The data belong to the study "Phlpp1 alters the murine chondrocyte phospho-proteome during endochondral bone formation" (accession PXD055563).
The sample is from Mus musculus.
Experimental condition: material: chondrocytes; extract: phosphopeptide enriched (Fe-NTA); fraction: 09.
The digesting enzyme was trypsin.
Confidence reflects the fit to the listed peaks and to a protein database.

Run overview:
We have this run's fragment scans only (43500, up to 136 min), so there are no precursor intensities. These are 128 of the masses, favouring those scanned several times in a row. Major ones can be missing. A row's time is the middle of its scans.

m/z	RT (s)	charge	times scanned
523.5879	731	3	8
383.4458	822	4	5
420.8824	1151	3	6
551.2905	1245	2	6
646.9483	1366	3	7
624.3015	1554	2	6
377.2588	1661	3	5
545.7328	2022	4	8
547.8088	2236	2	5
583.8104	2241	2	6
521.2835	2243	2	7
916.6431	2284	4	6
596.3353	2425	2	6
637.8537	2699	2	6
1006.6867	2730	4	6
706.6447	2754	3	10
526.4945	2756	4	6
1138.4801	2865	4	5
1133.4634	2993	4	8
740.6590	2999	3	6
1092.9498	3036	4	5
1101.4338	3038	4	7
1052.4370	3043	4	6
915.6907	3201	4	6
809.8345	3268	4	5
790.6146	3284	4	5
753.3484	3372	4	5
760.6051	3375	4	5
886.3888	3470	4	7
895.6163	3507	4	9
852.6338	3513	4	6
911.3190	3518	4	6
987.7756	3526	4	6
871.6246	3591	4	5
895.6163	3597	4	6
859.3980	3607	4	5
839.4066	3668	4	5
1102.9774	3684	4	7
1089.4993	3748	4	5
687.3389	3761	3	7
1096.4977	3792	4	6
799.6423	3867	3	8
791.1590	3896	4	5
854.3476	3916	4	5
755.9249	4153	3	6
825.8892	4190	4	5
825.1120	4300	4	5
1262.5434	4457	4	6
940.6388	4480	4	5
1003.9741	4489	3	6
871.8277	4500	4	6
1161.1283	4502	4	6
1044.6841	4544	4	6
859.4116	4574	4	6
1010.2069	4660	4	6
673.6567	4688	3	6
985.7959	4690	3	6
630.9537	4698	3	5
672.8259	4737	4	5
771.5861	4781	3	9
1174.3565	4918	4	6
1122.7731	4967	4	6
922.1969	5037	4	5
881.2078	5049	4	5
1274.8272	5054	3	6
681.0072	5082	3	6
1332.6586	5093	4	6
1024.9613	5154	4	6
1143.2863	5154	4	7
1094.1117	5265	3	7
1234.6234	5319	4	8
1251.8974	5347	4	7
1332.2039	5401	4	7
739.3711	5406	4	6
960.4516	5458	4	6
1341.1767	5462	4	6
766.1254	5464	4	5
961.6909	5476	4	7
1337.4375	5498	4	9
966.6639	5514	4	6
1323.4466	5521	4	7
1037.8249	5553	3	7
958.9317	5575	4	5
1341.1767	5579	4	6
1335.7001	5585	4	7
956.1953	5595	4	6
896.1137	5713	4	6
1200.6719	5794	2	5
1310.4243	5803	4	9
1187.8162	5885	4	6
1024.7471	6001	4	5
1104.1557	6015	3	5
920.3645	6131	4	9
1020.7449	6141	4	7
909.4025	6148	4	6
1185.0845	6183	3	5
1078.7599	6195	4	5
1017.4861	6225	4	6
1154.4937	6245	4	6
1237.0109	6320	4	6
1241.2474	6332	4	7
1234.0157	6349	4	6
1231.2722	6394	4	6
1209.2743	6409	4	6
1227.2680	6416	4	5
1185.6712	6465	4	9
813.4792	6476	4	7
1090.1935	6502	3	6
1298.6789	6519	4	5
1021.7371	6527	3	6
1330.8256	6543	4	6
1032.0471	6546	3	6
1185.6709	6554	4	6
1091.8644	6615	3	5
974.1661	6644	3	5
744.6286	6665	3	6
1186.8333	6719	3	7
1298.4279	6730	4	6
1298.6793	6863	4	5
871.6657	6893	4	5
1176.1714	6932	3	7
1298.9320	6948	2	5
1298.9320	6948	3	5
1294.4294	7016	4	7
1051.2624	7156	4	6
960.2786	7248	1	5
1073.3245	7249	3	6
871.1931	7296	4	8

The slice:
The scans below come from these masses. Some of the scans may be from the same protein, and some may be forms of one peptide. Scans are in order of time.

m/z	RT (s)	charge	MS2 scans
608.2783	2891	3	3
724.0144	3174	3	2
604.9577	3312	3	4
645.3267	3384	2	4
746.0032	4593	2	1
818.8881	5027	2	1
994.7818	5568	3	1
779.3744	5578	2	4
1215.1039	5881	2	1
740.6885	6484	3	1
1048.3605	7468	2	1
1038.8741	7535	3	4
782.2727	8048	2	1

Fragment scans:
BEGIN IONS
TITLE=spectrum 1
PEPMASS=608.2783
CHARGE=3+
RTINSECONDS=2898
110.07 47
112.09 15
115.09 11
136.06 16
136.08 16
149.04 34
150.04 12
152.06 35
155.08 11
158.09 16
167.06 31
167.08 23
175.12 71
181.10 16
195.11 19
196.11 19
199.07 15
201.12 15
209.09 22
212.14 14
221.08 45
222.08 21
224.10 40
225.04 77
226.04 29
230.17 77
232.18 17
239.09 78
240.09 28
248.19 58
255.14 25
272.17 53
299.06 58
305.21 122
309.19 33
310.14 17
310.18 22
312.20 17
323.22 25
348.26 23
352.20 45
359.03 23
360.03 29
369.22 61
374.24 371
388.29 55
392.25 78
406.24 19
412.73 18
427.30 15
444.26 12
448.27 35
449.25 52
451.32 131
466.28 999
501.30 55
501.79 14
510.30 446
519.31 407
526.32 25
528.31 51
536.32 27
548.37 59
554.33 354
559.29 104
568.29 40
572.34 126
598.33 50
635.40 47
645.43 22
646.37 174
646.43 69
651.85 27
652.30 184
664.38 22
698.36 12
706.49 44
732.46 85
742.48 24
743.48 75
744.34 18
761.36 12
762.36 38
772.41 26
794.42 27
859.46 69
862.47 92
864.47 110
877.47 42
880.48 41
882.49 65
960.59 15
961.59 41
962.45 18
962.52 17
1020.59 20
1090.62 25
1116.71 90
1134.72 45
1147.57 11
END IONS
Fragment annotation: no ion series assigned
Candidates: unassigned

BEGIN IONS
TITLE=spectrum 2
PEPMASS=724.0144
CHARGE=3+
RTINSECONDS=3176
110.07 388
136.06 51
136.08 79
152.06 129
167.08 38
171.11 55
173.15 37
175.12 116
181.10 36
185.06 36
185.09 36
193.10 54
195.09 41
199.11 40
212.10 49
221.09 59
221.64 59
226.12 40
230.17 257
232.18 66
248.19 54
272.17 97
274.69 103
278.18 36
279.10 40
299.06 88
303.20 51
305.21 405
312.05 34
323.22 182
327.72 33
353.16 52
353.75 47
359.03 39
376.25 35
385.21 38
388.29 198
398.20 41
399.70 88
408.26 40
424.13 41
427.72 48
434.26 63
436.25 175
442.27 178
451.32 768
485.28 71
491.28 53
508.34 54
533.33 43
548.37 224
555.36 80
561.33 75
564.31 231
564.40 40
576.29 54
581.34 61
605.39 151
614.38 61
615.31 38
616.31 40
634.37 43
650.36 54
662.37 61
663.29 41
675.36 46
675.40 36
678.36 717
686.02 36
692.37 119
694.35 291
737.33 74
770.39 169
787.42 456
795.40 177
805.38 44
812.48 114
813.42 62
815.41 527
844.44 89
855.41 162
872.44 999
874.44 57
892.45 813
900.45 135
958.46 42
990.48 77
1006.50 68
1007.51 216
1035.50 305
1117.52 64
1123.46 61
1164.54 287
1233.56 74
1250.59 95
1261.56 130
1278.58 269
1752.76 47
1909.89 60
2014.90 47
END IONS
Fragment annotation: 110.07 H immonium, 136.08 Y immonium, 171.11 PT-CO internal, 181.10 PT-H2O internal, 193.10 GY-CO internal, 195.09 HG internal, 199.11 PT internal, 212.10 NP internal, 221.09 GY internal, 305.21 cleaved tag, 398.20 y3++, 399.70 b4-NH3++, 408.26 a1, 427.72 b5-H2O++, 436.25 b1, 451.32 y1, 564.31 b2, 650.36 a3, 678.36 b3, 694.35 y2, 787.42 a4, 795.40 y3, 815.41 b4, 844.44 a5, 855.41 b5-NH3, 872.44 b5, 874.44 y4-H2O, 892.45 y4, 1006.50 y5, 1007.51 a6, 1035.50 b6, 1117.52 y6-H2O, 1164.54 b7, 1250.59 a8, 1261.56 b8-NH3, 1278.58 b8
Candidates:
1. [TMTpro]-MQNHGYENPTY[Phospho]K[TMTpro] - 99%
From: Amyloid beta precursor like protein 2 (Aplp2, Q06335)

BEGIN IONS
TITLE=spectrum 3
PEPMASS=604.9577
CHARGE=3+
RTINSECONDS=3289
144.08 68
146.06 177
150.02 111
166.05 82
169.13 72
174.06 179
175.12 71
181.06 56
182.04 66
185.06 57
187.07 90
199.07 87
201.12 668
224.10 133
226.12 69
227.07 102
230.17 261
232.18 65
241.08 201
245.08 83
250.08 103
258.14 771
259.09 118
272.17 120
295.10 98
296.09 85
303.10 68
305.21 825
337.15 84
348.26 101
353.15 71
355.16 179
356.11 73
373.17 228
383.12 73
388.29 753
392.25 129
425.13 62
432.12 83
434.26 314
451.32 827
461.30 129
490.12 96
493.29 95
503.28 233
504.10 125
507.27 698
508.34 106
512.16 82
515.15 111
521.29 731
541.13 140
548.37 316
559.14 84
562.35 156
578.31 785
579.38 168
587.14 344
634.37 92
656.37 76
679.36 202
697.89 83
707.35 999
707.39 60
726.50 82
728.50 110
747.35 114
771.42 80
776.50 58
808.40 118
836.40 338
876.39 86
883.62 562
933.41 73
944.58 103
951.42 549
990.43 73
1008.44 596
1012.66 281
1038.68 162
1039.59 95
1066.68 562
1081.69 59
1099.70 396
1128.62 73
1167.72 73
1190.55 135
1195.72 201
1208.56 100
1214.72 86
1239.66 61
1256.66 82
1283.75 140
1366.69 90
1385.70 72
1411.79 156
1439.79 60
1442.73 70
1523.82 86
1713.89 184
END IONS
Fragment annotation: 146.06 a1, 174.06 b1, 303.10 b2, 305.21 cleaved tag, 451.32 y1, 771.42 y8-H3PO4++, 883.62 y2, 1012.66 y3, 1081.69 y4-H2O, 1099.70 y4, 1214.72 y5, 1283.75 y6-H3PO4
Candidates:
1. [Acetyl]-MEES[Phospho]DSEK[TMTpro]K[TMTpro] - 80%
2. [Acetyl]-MEESDS[Phospho]EK[TMTpro]K[TMTpro] - 10%
Same sequence; the site is what is uncertain.
From: Ras-related GTP-binding protein B (Rragb, Q6NTA4)

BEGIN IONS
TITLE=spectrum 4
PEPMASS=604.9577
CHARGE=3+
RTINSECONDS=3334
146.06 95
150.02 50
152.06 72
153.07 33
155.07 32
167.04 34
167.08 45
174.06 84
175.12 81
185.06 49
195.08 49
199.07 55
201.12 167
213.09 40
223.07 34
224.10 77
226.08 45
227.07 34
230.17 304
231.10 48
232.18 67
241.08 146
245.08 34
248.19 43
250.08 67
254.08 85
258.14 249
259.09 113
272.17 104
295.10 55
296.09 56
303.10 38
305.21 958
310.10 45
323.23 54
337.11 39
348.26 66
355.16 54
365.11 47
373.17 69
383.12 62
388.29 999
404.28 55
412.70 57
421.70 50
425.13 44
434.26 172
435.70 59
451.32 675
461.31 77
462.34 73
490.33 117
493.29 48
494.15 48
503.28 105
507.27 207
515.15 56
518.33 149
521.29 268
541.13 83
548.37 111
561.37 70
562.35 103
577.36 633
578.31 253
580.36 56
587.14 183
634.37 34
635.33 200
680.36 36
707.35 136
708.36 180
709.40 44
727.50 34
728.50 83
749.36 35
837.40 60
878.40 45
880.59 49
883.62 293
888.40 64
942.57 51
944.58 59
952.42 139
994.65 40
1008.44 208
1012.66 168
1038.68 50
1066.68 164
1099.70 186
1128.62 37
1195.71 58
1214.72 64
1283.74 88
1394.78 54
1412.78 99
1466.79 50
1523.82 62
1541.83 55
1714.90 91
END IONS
Fragment annotation: 146.06 a1, 174.06 b1, 303.10 b2, 305.21 cleaved tag, 451.32 y1, 883.62 y2, 994.65 y3-H2O, 1012.66 y3, 1099.70 y4, 1214.72 y5, 1283.74 y6-H3PO4, 1412.78 y7-H3PO4, 1541.83 y8-H3PO4
Candidates:
1. [Acetyl]-MEES[Phospho]DSEK[TMTpro]K[TMTpro] - 98%
From: Ras-related GTP-binding protein B (Rragb, Q6NTA4)

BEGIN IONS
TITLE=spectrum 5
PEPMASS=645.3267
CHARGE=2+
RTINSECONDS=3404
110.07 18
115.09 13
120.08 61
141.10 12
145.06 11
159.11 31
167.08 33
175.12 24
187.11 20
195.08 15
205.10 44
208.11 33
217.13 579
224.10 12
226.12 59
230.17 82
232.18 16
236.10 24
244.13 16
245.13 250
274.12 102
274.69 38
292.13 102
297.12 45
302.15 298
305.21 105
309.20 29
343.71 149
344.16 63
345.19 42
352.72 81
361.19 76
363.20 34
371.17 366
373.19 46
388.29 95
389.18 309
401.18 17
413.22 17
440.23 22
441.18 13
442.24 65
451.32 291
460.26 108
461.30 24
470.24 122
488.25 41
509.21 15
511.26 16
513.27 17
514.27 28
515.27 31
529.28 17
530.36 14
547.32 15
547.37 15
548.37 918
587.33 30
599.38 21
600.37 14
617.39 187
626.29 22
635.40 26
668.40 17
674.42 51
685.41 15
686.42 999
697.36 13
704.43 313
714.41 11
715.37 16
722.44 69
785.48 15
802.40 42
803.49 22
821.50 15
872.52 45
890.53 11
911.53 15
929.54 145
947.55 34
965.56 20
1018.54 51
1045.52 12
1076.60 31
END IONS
Fragment annotation: 120.08 F immonium, 305.21 cleaved tag, 352.72 y4-H3PO4++, 451.32 y1, 460.26 a4, 470.24 b4-H2O, 488.25 b4, 530.36 y2-H2O, 548.37 y2, 617.39 y3-H3PO4, 697.36 y3-H2O, 704.43 y4-H3PO4, 715.37 y3, 802.40 y4, 1045.52 y6-NH3
Candidates:
1. [Acetyl]-GQLFSS[Phospho]PK[TMTpro] - 99%
From: Interferon-inducible GTPase 1 (Iigp1, Q9QZ85)

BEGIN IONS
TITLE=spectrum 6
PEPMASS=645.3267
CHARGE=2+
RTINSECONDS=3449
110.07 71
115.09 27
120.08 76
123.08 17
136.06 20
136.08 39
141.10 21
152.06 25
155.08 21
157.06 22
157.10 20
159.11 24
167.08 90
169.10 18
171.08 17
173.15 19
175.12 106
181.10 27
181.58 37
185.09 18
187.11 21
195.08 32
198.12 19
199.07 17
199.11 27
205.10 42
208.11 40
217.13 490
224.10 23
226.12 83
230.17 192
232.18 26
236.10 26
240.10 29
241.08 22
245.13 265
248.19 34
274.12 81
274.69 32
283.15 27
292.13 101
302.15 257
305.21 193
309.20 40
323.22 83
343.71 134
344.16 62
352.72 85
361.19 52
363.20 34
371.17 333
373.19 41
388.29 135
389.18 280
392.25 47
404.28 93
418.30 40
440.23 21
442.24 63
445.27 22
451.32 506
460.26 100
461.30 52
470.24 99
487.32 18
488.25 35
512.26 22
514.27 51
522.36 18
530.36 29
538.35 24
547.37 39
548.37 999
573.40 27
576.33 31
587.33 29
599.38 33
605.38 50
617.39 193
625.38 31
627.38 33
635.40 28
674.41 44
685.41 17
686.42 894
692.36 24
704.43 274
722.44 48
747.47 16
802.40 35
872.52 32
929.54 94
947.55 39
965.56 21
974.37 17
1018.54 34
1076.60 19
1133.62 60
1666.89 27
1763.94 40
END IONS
The same precursor as scan 5. The peaks in common include scan 5's b4, y1, y2 and y4.
Fragment annotation: 120.08 F immonium, 305.21 cleaved tag, 352.72 y4-H3PO4++, 451.32 y1, 460.26 a4, 470.24 b4-H2O, 488.25 b4, 530.36 y2-H2O, 548.37 y2, 617.39 y3-H3PO4, 704.43 y4-H3PO4, 802.40 y4
Candidates:
1. [Acetyl]-GQLFSS[Phospho]PK[TMTpro] - 70%
2. [Acetyl]-GQLFS[Phospho]SPK[TMTpro] - 30%
Same sequence; the site is what is uncertain.
From: Interferon-inducible GTPase 1 (Iigp1, Q9QZ85)

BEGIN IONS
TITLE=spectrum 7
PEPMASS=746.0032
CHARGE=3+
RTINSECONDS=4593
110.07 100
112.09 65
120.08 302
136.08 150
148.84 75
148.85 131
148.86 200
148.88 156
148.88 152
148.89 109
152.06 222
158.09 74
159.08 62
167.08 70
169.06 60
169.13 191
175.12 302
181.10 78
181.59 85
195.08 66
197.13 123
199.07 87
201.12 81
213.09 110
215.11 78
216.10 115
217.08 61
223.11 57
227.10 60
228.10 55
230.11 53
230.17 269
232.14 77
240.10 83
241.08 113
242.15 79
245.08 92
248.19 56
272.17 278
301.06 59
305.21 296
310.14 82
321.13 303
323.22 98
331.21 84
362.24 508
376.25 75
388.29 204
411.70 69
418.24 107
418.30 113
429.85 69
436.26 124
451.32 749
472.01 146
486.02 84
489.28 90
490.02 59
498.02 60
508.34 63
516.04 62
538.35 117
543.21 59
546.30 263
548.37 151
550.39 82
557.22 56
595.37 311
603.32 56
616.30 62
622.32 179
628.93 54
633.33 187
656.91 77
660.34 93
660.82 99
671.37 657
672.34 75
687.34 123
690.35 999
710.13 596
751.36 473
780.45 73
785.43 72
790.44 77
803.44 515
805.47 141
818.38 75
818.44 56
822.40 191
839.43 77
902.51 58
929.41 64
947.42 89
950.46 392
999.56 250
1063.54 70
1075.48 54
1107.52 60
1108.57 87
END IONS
Fragment annotation: 112.09 R-NH3 immonium, 158.09 y1-NH3, 175.12 y1, 272.17 y2, 305.21 cleaved tag, 436.26 b1, 616.30 y6-H3PO4, 622.32 b3, 687.34 y7-H3PO4, 751.36 b4, 818.38 y8-H3PO4, 822.40 b5, 947.42 y9-H3PO4, 950.46 b6, 1063.54 b7, 1075.48 y10-H3PO4
Candidates:
1. [TMTpro]-MGEEAQLQEMASTSS[Phospho]PR - 45%
2. [TMTpro]-MGEEAQLQEMAS[Phospho]TSSPR - 20%
3. [TMTpro]-MGEEAQLQEMASTS[Phospho]SPR - 15%
4. [TMTpro]-MGEEAQLQEMAST[Phospho]SSPR - 10%
Same sequence; the site is what is uncertain.
From: Zinc finger protein 275 (Zfp275, G3X904)

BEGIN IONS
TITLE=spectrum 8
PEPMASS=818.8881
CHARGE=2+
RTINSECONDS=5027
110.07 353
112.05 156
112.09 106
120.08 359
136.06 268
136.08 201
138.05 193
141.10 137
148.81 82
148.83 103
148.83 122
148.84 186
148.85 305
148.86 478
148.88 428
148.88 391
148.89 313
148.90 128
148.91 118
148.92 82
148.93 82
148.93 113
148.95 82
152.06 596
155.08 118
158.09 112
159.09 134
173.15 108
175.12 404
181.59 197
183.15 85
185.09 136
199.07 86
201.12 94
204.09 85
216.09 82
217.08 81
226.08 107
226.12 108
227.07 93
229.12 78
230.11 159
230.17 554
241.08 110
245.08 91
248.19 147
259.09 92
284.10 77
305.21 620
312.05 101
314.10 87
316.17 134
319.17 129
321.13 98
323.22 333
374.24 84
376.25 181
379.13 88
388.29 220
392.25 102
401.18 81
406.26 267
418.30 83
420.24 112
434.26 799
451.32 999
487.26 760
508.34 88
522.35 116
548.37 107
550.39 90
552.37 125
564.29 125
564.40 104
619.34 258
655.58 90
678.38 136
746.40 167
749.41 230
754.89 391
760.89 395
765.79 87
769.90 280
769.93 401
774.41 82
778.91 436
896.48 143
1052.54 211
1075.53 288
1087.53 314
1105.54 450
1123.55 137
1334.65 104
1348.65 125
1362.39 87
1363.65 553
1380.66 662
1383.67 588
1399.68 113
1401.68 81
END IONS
Fragment annotation: 112.09 R-NH3 immonium, 120.08 F immonium, 158.09 y1-NH3, 175.12 y1, 305.21 cleaved tag, 319.17 y3, 406.26 a1, 434.26 b1, 487.26 y5, 678.38 b3, 749.41 b4, 769.90 precursor-H3PO4++, 896.48 b5, 1052.54 b7-H3PO4, 1105.54 y11-H3PO4
Candidates:
1. [TMTpro]-EPFAFSS[Phospho]PASGR - 80%
2. [TMTpro]-EPFAFS[Phospho]SPASGR - 15%
Same sequence; the site is what is uncertain.
From: Transcription initiation factor TFIID subunit 2 (Taf2, Q8C176)

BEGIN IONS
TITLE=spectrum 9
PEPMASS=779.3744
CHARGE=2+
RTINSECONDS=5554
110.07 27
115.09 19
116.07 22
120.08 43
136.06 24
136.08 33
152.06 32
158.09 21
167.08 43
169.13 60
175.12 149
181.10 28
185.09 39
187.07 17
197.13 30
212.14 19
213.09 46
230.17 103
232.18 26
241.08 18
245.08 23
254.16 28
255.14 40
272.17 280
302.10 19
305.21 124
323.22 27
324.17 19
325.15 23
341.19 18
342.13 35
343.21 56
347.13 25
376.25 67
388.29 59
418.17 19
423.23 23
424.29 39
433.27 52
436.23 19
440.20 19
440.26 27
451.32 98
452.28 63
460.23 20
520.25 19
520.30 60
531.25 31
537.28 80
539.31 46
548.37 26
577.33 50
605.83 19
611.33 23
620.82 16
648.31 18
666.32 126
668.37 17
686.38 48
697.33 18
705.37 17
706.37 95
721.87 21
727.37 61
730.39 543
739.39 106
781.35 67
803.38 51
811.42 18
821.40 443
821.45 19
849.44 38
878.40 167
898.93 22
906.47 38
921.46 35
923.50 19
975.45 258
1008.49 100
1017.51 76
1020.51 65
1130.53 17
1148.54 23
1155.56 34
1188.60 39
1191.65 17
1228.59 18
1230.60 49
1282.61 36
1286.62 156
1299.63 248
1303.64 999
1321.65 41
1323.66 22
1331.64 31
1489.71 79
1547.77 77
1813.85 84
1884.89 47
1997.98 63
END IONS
Fragment annotation: 120.08 F immonium, 136.08 Y immonium, 158.09 y1-NH3, 175.12 y1, 254.16 y2-H2O, 255.14 y2-NH3, 272.17 y2, 305.21 cleaved tag, 341.19 y3-H3PO4, 424.29 a1, 440.26 y4-H3PO4, 452.28 b1, 539.31 b2, 611.33 y6-H3PO4, 668.37 b3-H2O, 686.38 b3, 730.39 precursor-H3PO4++, 821.45 a4, 849.44 b4, 906.47 b5, 921.46 y8-H3PO4, 1008.49 y9-H3PO4, 1020.51 b6, 1188.60 b8-H3PO4
Candidates:
1. [TMTpro]-FSFYGNVS[Phospho]PR - 99%
From: Signal-induced proliferation-associated 1-like protein 2 (Sipa1l2, Q80TE4)

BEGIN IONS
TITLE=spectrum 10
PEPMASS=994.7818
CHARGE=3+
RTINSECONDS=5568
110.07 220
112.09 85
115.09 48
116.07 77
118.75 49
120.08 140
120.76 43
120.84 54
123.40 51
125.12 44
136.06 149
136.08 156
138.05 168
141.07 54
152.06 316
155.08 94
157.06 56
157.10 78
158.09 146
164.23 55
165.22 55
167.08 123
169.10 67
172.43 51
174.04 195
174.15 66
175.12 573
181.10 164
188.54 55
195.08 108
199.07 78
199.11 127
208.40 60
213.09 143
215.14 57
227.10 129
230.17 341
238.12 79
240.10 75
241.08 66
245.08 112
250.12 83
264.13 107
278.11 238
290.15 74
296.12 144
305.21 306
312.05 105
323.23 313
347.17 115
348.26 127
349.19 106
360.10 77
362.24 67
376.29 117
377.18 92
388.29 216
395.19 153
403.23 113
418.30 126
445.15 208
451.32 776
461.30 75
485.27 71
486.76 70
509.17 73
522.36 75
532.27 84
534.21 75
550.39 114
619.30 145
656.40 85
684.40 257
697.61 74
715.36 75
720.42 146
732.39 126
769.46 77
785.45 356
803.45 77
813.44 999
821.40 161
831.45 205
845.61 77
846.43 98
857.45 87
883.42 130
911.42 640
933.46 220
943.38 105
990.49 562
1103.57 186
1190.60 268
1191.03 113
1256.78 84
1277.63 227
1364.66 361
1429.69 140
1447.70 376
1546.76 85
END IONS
Fragment annotation: no ion series assigned
Candidates: unassigned

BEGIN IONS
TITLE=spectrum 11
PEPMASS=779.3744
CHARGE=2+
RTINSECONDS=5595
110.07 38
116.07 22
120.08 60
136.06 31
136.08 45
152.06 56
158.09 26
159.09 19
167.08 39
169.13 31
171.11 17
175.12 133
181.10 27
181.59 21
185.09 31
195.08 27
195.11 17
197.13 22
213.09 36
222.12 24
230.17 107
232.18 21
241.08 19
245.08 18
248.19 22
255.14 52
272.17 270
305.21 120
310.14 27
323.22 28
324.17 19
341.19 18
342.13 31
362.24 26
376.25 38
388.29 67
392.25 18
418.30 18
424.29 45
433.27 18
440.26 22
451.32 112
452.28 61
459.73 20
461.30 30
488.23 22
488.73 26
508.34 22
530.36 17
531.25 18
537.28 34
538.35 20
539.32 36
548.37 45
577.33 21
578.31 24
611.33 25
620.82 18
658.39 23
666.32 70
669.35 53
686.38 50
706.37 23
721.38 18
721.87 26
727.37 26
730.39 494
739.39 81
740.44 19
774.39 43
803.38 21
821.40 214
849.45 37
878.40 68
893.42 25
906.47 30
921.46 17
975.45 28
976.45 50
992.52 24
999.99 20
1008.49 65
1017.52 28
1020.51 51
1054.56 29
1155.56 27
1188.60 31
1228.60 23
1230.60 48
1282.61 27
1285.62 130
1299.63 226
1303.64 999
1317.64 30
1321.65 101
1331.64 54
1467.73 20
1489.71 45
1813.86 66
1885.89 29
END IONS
Same precursor as scan 9. Recurring here: scan 9's b1, b2, b3, b4, b5, b6, y1 and y2.
Fragment annotation: 120.08 F immonium, 136.08 Y immonium, 158.09 y1-NH3, 175.12 y1, 255.14 y2-NH3, 272.17 y2, 305.21 cleaved tag, 341.19 y3-H3PO4, 424.29 a1, 440.26 y4-H3PO4, 452.28 b1, 539.32 b2, 611.33 y6-H3PO4, 658.39 a3, 686.38 b3, 730.39 precursor-H3PO4++, 774.39 y7-H3PO4, 849.45 b4, 906.47 b5, 921.46 y8-H3PO4, 992.52 a6, 1008.49 y9-H3PO4, 1020.51 b6, 1188.60 b8-H3PO4
Candidates:
1. [TMTpro]-FSFYGNVS[Phospho]PR - 99%
From: Signal-induced proliferation-associated 1-like protein 2 (Sipa1l2, Q80TE4)

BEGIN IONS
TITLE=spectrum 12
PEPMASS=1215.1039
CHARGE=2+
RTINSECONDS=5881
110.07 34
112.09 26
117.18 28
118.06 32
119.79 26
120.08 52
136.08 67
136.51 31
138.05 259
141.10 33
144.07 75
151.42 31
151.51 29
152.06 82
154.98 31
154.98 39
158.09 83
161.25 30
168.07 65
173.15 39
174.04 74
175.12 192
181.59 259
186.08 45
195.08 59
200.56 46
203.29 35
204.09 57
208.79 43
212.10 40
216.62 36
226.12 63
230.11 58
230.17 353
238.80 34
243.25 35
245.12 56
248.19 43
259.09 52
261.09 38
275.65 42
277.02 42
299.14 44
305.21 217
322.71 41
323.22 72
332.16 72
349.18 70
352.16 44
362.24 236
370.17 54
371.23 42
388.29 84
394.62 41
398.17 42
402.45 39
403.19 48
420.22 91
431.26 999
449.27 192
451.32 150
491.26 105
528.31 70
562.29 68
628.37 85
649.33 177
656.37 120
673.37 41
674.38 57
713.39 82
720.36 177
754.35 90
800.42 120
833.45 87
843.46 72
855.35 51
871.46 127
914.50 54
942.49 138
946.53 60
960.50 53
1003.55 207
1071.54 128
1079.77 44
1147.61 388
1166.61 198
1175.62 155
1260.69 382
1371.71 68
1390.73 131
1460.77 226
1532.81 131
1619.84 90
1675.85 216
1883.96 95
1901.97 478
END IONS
Fragment annotation: 112.09 R-NH3 immonium, 158.09 y1-NH3, 175.12 y1, 212.10 SAA-H2O internal, 226.12 PQ internal, 230.11 SAA internal, 245.12 y2-NH3, 305.21 cleaved tag, 332.16 y3-NH3, 349.18 y3, 362.24 b1, 370.17 PQGS internal, 371.23 SGLL internal, 403.19 y4-NH3, 420.22 y4, 431.26 b2-H3PO4, 491.26 y5, 528.31 b3-H3PO4, 562.29 y6, 649.33 y7, 656.37 b4-H3PO4, 713.39 b5-H3PO4, 720.36 y8, 754.35 b4, 800.42 b6-H3PO4, 833.45 y9, 871.46 b7-H3PO4, 942.49 b8-H3PO4, 946.53 y10, 1003.55 y11, 1071.54 b9-H3PO4, 1147.61 y13, 1260.69 y14, 1371.71 y15-H2O, 1460.77 y16, 1675.85 y19, 1883.96 y21-NH3
Candidates:
1. [TMTpro]-GS[Phospho]PQGSAAELGSGLLASAAASSR - 99%
From: Forkhead box protein C1 (Foxc1, Q61572)

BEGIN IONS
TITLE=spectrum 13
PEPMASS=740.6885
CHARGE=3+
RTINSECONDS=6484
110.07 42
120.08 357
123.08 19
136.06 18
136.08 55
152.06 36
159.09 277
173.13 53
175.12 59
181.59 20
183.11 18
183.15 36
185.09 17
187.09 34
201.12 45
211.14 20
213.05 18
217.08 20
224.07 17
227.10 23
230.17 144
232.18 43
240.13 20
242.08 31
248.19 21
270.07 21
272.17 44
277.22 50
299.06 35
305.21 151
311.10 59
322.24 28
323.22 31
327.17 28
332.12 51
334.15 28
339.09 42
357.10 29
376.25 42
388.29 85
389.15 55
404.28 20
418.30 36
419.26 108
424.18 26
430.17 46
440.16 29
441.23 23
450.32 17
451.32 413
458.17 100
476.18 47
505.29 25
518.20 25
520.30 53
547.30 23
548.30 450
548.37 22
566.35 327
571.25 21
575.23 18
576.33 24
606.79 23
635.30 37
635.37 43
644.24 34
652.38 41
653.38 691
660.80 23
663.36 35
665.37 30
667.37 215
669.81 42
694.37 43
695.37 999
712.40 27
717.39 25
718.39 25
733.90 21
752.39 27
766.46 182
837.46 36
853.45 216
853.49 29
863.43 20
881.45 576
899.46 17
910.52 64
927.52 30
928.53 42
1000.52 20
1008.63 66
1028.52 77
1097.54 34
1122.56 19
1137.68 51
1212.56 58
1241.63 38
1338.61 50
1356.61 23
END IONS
Fragment annotation: 120.08 F immonium, 159.09 W immonium, 173.13 SL-CO internal, 183.11 SL-H2O internal, 201.12 SL internal, 305.21 cleaved tag, 334.15 FW internal, 419.26 b1, 451.32 y1, 520.30 a2, 548.30 b2, 566.35 y2, 635.37 y3-H2O, 653.38 y3, 667.37 a3, 695.37 b3, 766.46 y4, 853.45 a4, 853.49 y5, 863.43 b4-H2O, 881.45 b4, 910.52 y6, 1000.52 a5, 1028.52 b5, 1097.54 b6-H3PO4, 1212.56 b7-H3PO4, 1241.63 y9-H3PO4, 1356.61 b9-H3PO4
Candidates:
1. [TMTpro]-NEFWFS[Phospho]DGSLSDK[TMTpro] - 99%
From: Signal-induced proliferation-associated 1-like protein 2 (Sipa1l2, Q80TE4)

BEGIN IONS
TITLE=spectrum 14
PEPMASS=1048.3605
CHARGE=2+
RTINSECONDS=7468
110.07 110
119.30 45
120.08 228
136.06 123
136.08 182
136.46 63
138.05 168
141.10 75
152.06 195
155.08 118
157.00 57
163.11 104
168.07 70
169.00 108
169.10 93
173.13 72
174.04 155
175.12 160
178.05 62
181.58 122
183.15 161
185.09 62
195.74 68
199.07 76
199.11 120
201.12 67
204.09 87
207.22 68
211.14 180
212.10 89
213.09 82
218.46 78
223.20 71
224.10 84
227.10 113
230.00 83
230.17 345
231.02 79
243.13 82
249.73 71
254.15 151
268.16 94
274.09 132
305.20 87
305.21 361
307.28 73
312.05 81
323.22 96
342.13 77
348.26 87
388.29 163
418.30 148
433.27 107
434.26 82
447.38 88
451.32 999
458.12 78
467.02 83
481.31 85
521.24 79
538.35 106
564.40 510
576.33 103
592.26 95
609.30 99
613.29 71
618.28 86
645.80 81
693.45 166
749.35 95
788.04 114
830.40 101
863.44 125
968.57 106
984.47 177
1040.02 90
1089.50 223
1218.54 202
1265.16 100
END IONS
Fragment annotation: no ion series assigned
Candidates: unassigned

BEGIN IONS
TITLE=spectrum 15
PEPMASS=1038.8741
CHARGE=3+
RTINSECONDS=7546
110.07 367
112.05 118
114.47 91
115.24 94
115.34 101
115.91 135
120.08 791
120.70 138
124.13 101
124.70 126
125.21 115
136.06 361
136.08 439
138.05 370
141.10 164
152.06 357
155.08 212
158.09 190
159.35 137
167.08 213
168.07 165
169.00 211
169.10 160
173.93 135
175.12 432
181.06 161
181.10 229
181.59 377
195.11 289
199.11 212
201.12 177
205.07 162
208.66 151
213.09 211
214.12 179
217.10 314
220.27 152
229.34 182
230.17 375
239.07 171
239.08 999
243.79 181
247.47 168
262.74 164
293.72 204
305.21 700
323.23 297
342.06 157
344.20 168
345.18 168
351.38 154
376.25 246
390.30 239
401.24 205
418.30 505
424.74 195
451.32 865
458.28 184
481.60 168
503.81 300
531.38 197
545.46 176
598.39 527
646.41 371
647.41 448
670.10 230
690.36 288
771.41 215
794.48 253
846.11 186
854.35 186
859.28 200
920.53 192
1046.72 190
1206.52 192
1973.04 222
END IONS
Fragment annotation: no ion series assigned
Candidates: no reliable match

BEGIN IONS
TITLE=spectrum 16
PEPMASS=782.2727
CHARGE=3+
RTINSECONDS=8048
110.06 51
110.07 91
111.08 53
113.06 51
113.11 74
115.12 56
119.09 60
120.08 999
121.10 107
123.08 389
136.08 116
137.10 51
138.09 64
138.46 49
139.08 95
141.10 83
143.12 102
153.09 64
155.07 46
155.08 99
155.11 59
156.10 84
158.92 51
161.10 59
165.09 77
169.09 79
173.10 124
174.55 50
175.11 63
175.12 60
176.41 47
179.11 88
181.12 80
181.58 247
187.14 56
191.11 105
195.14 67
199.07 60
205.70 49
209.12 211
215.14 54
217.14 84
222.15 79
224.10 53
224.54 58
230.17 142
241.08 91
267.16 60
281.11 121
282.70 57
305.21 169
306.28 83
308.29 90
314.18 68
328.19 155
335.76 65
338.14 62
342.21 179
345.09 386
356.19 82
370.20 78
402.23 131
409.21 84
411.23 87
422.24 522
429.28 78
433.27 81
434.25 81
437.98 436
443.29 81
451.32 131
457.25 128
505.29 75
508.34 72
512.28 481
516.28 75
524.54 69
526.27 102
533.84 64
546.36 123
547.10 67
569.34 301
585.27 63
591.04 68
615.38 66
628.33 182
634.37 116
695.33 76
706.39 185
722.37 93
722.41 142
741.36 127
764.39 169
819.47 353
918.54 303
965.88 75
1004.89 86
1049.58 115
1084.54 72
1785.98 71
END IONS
Fragment annotation: no ion series assigned
Candidates: none found

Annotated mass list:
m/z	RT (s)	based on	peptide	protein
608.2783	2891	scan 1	unknown	-
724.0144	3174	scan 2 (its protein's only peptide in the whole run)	[TMTpro]-MQNHGYENPTY[Phospho]K[TMTpro]	Aplp2 (rests on one peptide)
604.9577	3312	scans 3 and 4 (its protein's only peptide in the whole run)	[Acetyl]-MEES[Phospho]DSEK[TMTpro]K[TMTpro]	Rragb (rests on one peptide)
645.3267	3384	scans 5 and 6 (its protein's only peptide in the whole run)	[Acetyl]-GQLFSS[Phospho]PK[TMTpro]	Iigp1 (rests on one peptide)
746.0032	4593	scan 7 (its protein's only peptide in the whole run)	[TMTpro]-MGEEAQLQEMASTSS[Phospho]PR (site uncertain)	Zfp275 (rests on one peptide)
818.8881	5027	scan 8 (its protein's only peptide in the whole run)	[TMTpro]-EPFAFSS[Phospho]PASGR (site uncertain)	Taf2 (rests on one peptide)
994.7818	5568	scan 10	unknown	-
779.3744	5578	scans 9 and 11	[TMTpro]-FSFYGNVS[Phospho]PR	Sipa1l2
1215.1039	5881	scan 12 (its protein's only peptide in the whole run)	[TMTpro]-GS[Phospho]PQGSAAELGSGLLASAAASSR	Foxc1 (rests on one peptide)
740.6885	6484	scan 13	[TMTpro]-NEFWFS[Phospho]DGSLSDK[TMTpro]	Sipa1l2
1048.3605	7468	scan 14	unknown	-
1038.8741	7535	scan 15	unknown	-
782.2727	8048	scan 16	unknown	-

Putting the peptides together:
- Scans 9, 11 and 13: 2 peptides of Signal-induced proliferation-associated 1-like protein 2 (Sipa1l2, Q80TE4). These scans cover residues 1471-1480 and 1544-1556 of its 1722 residues.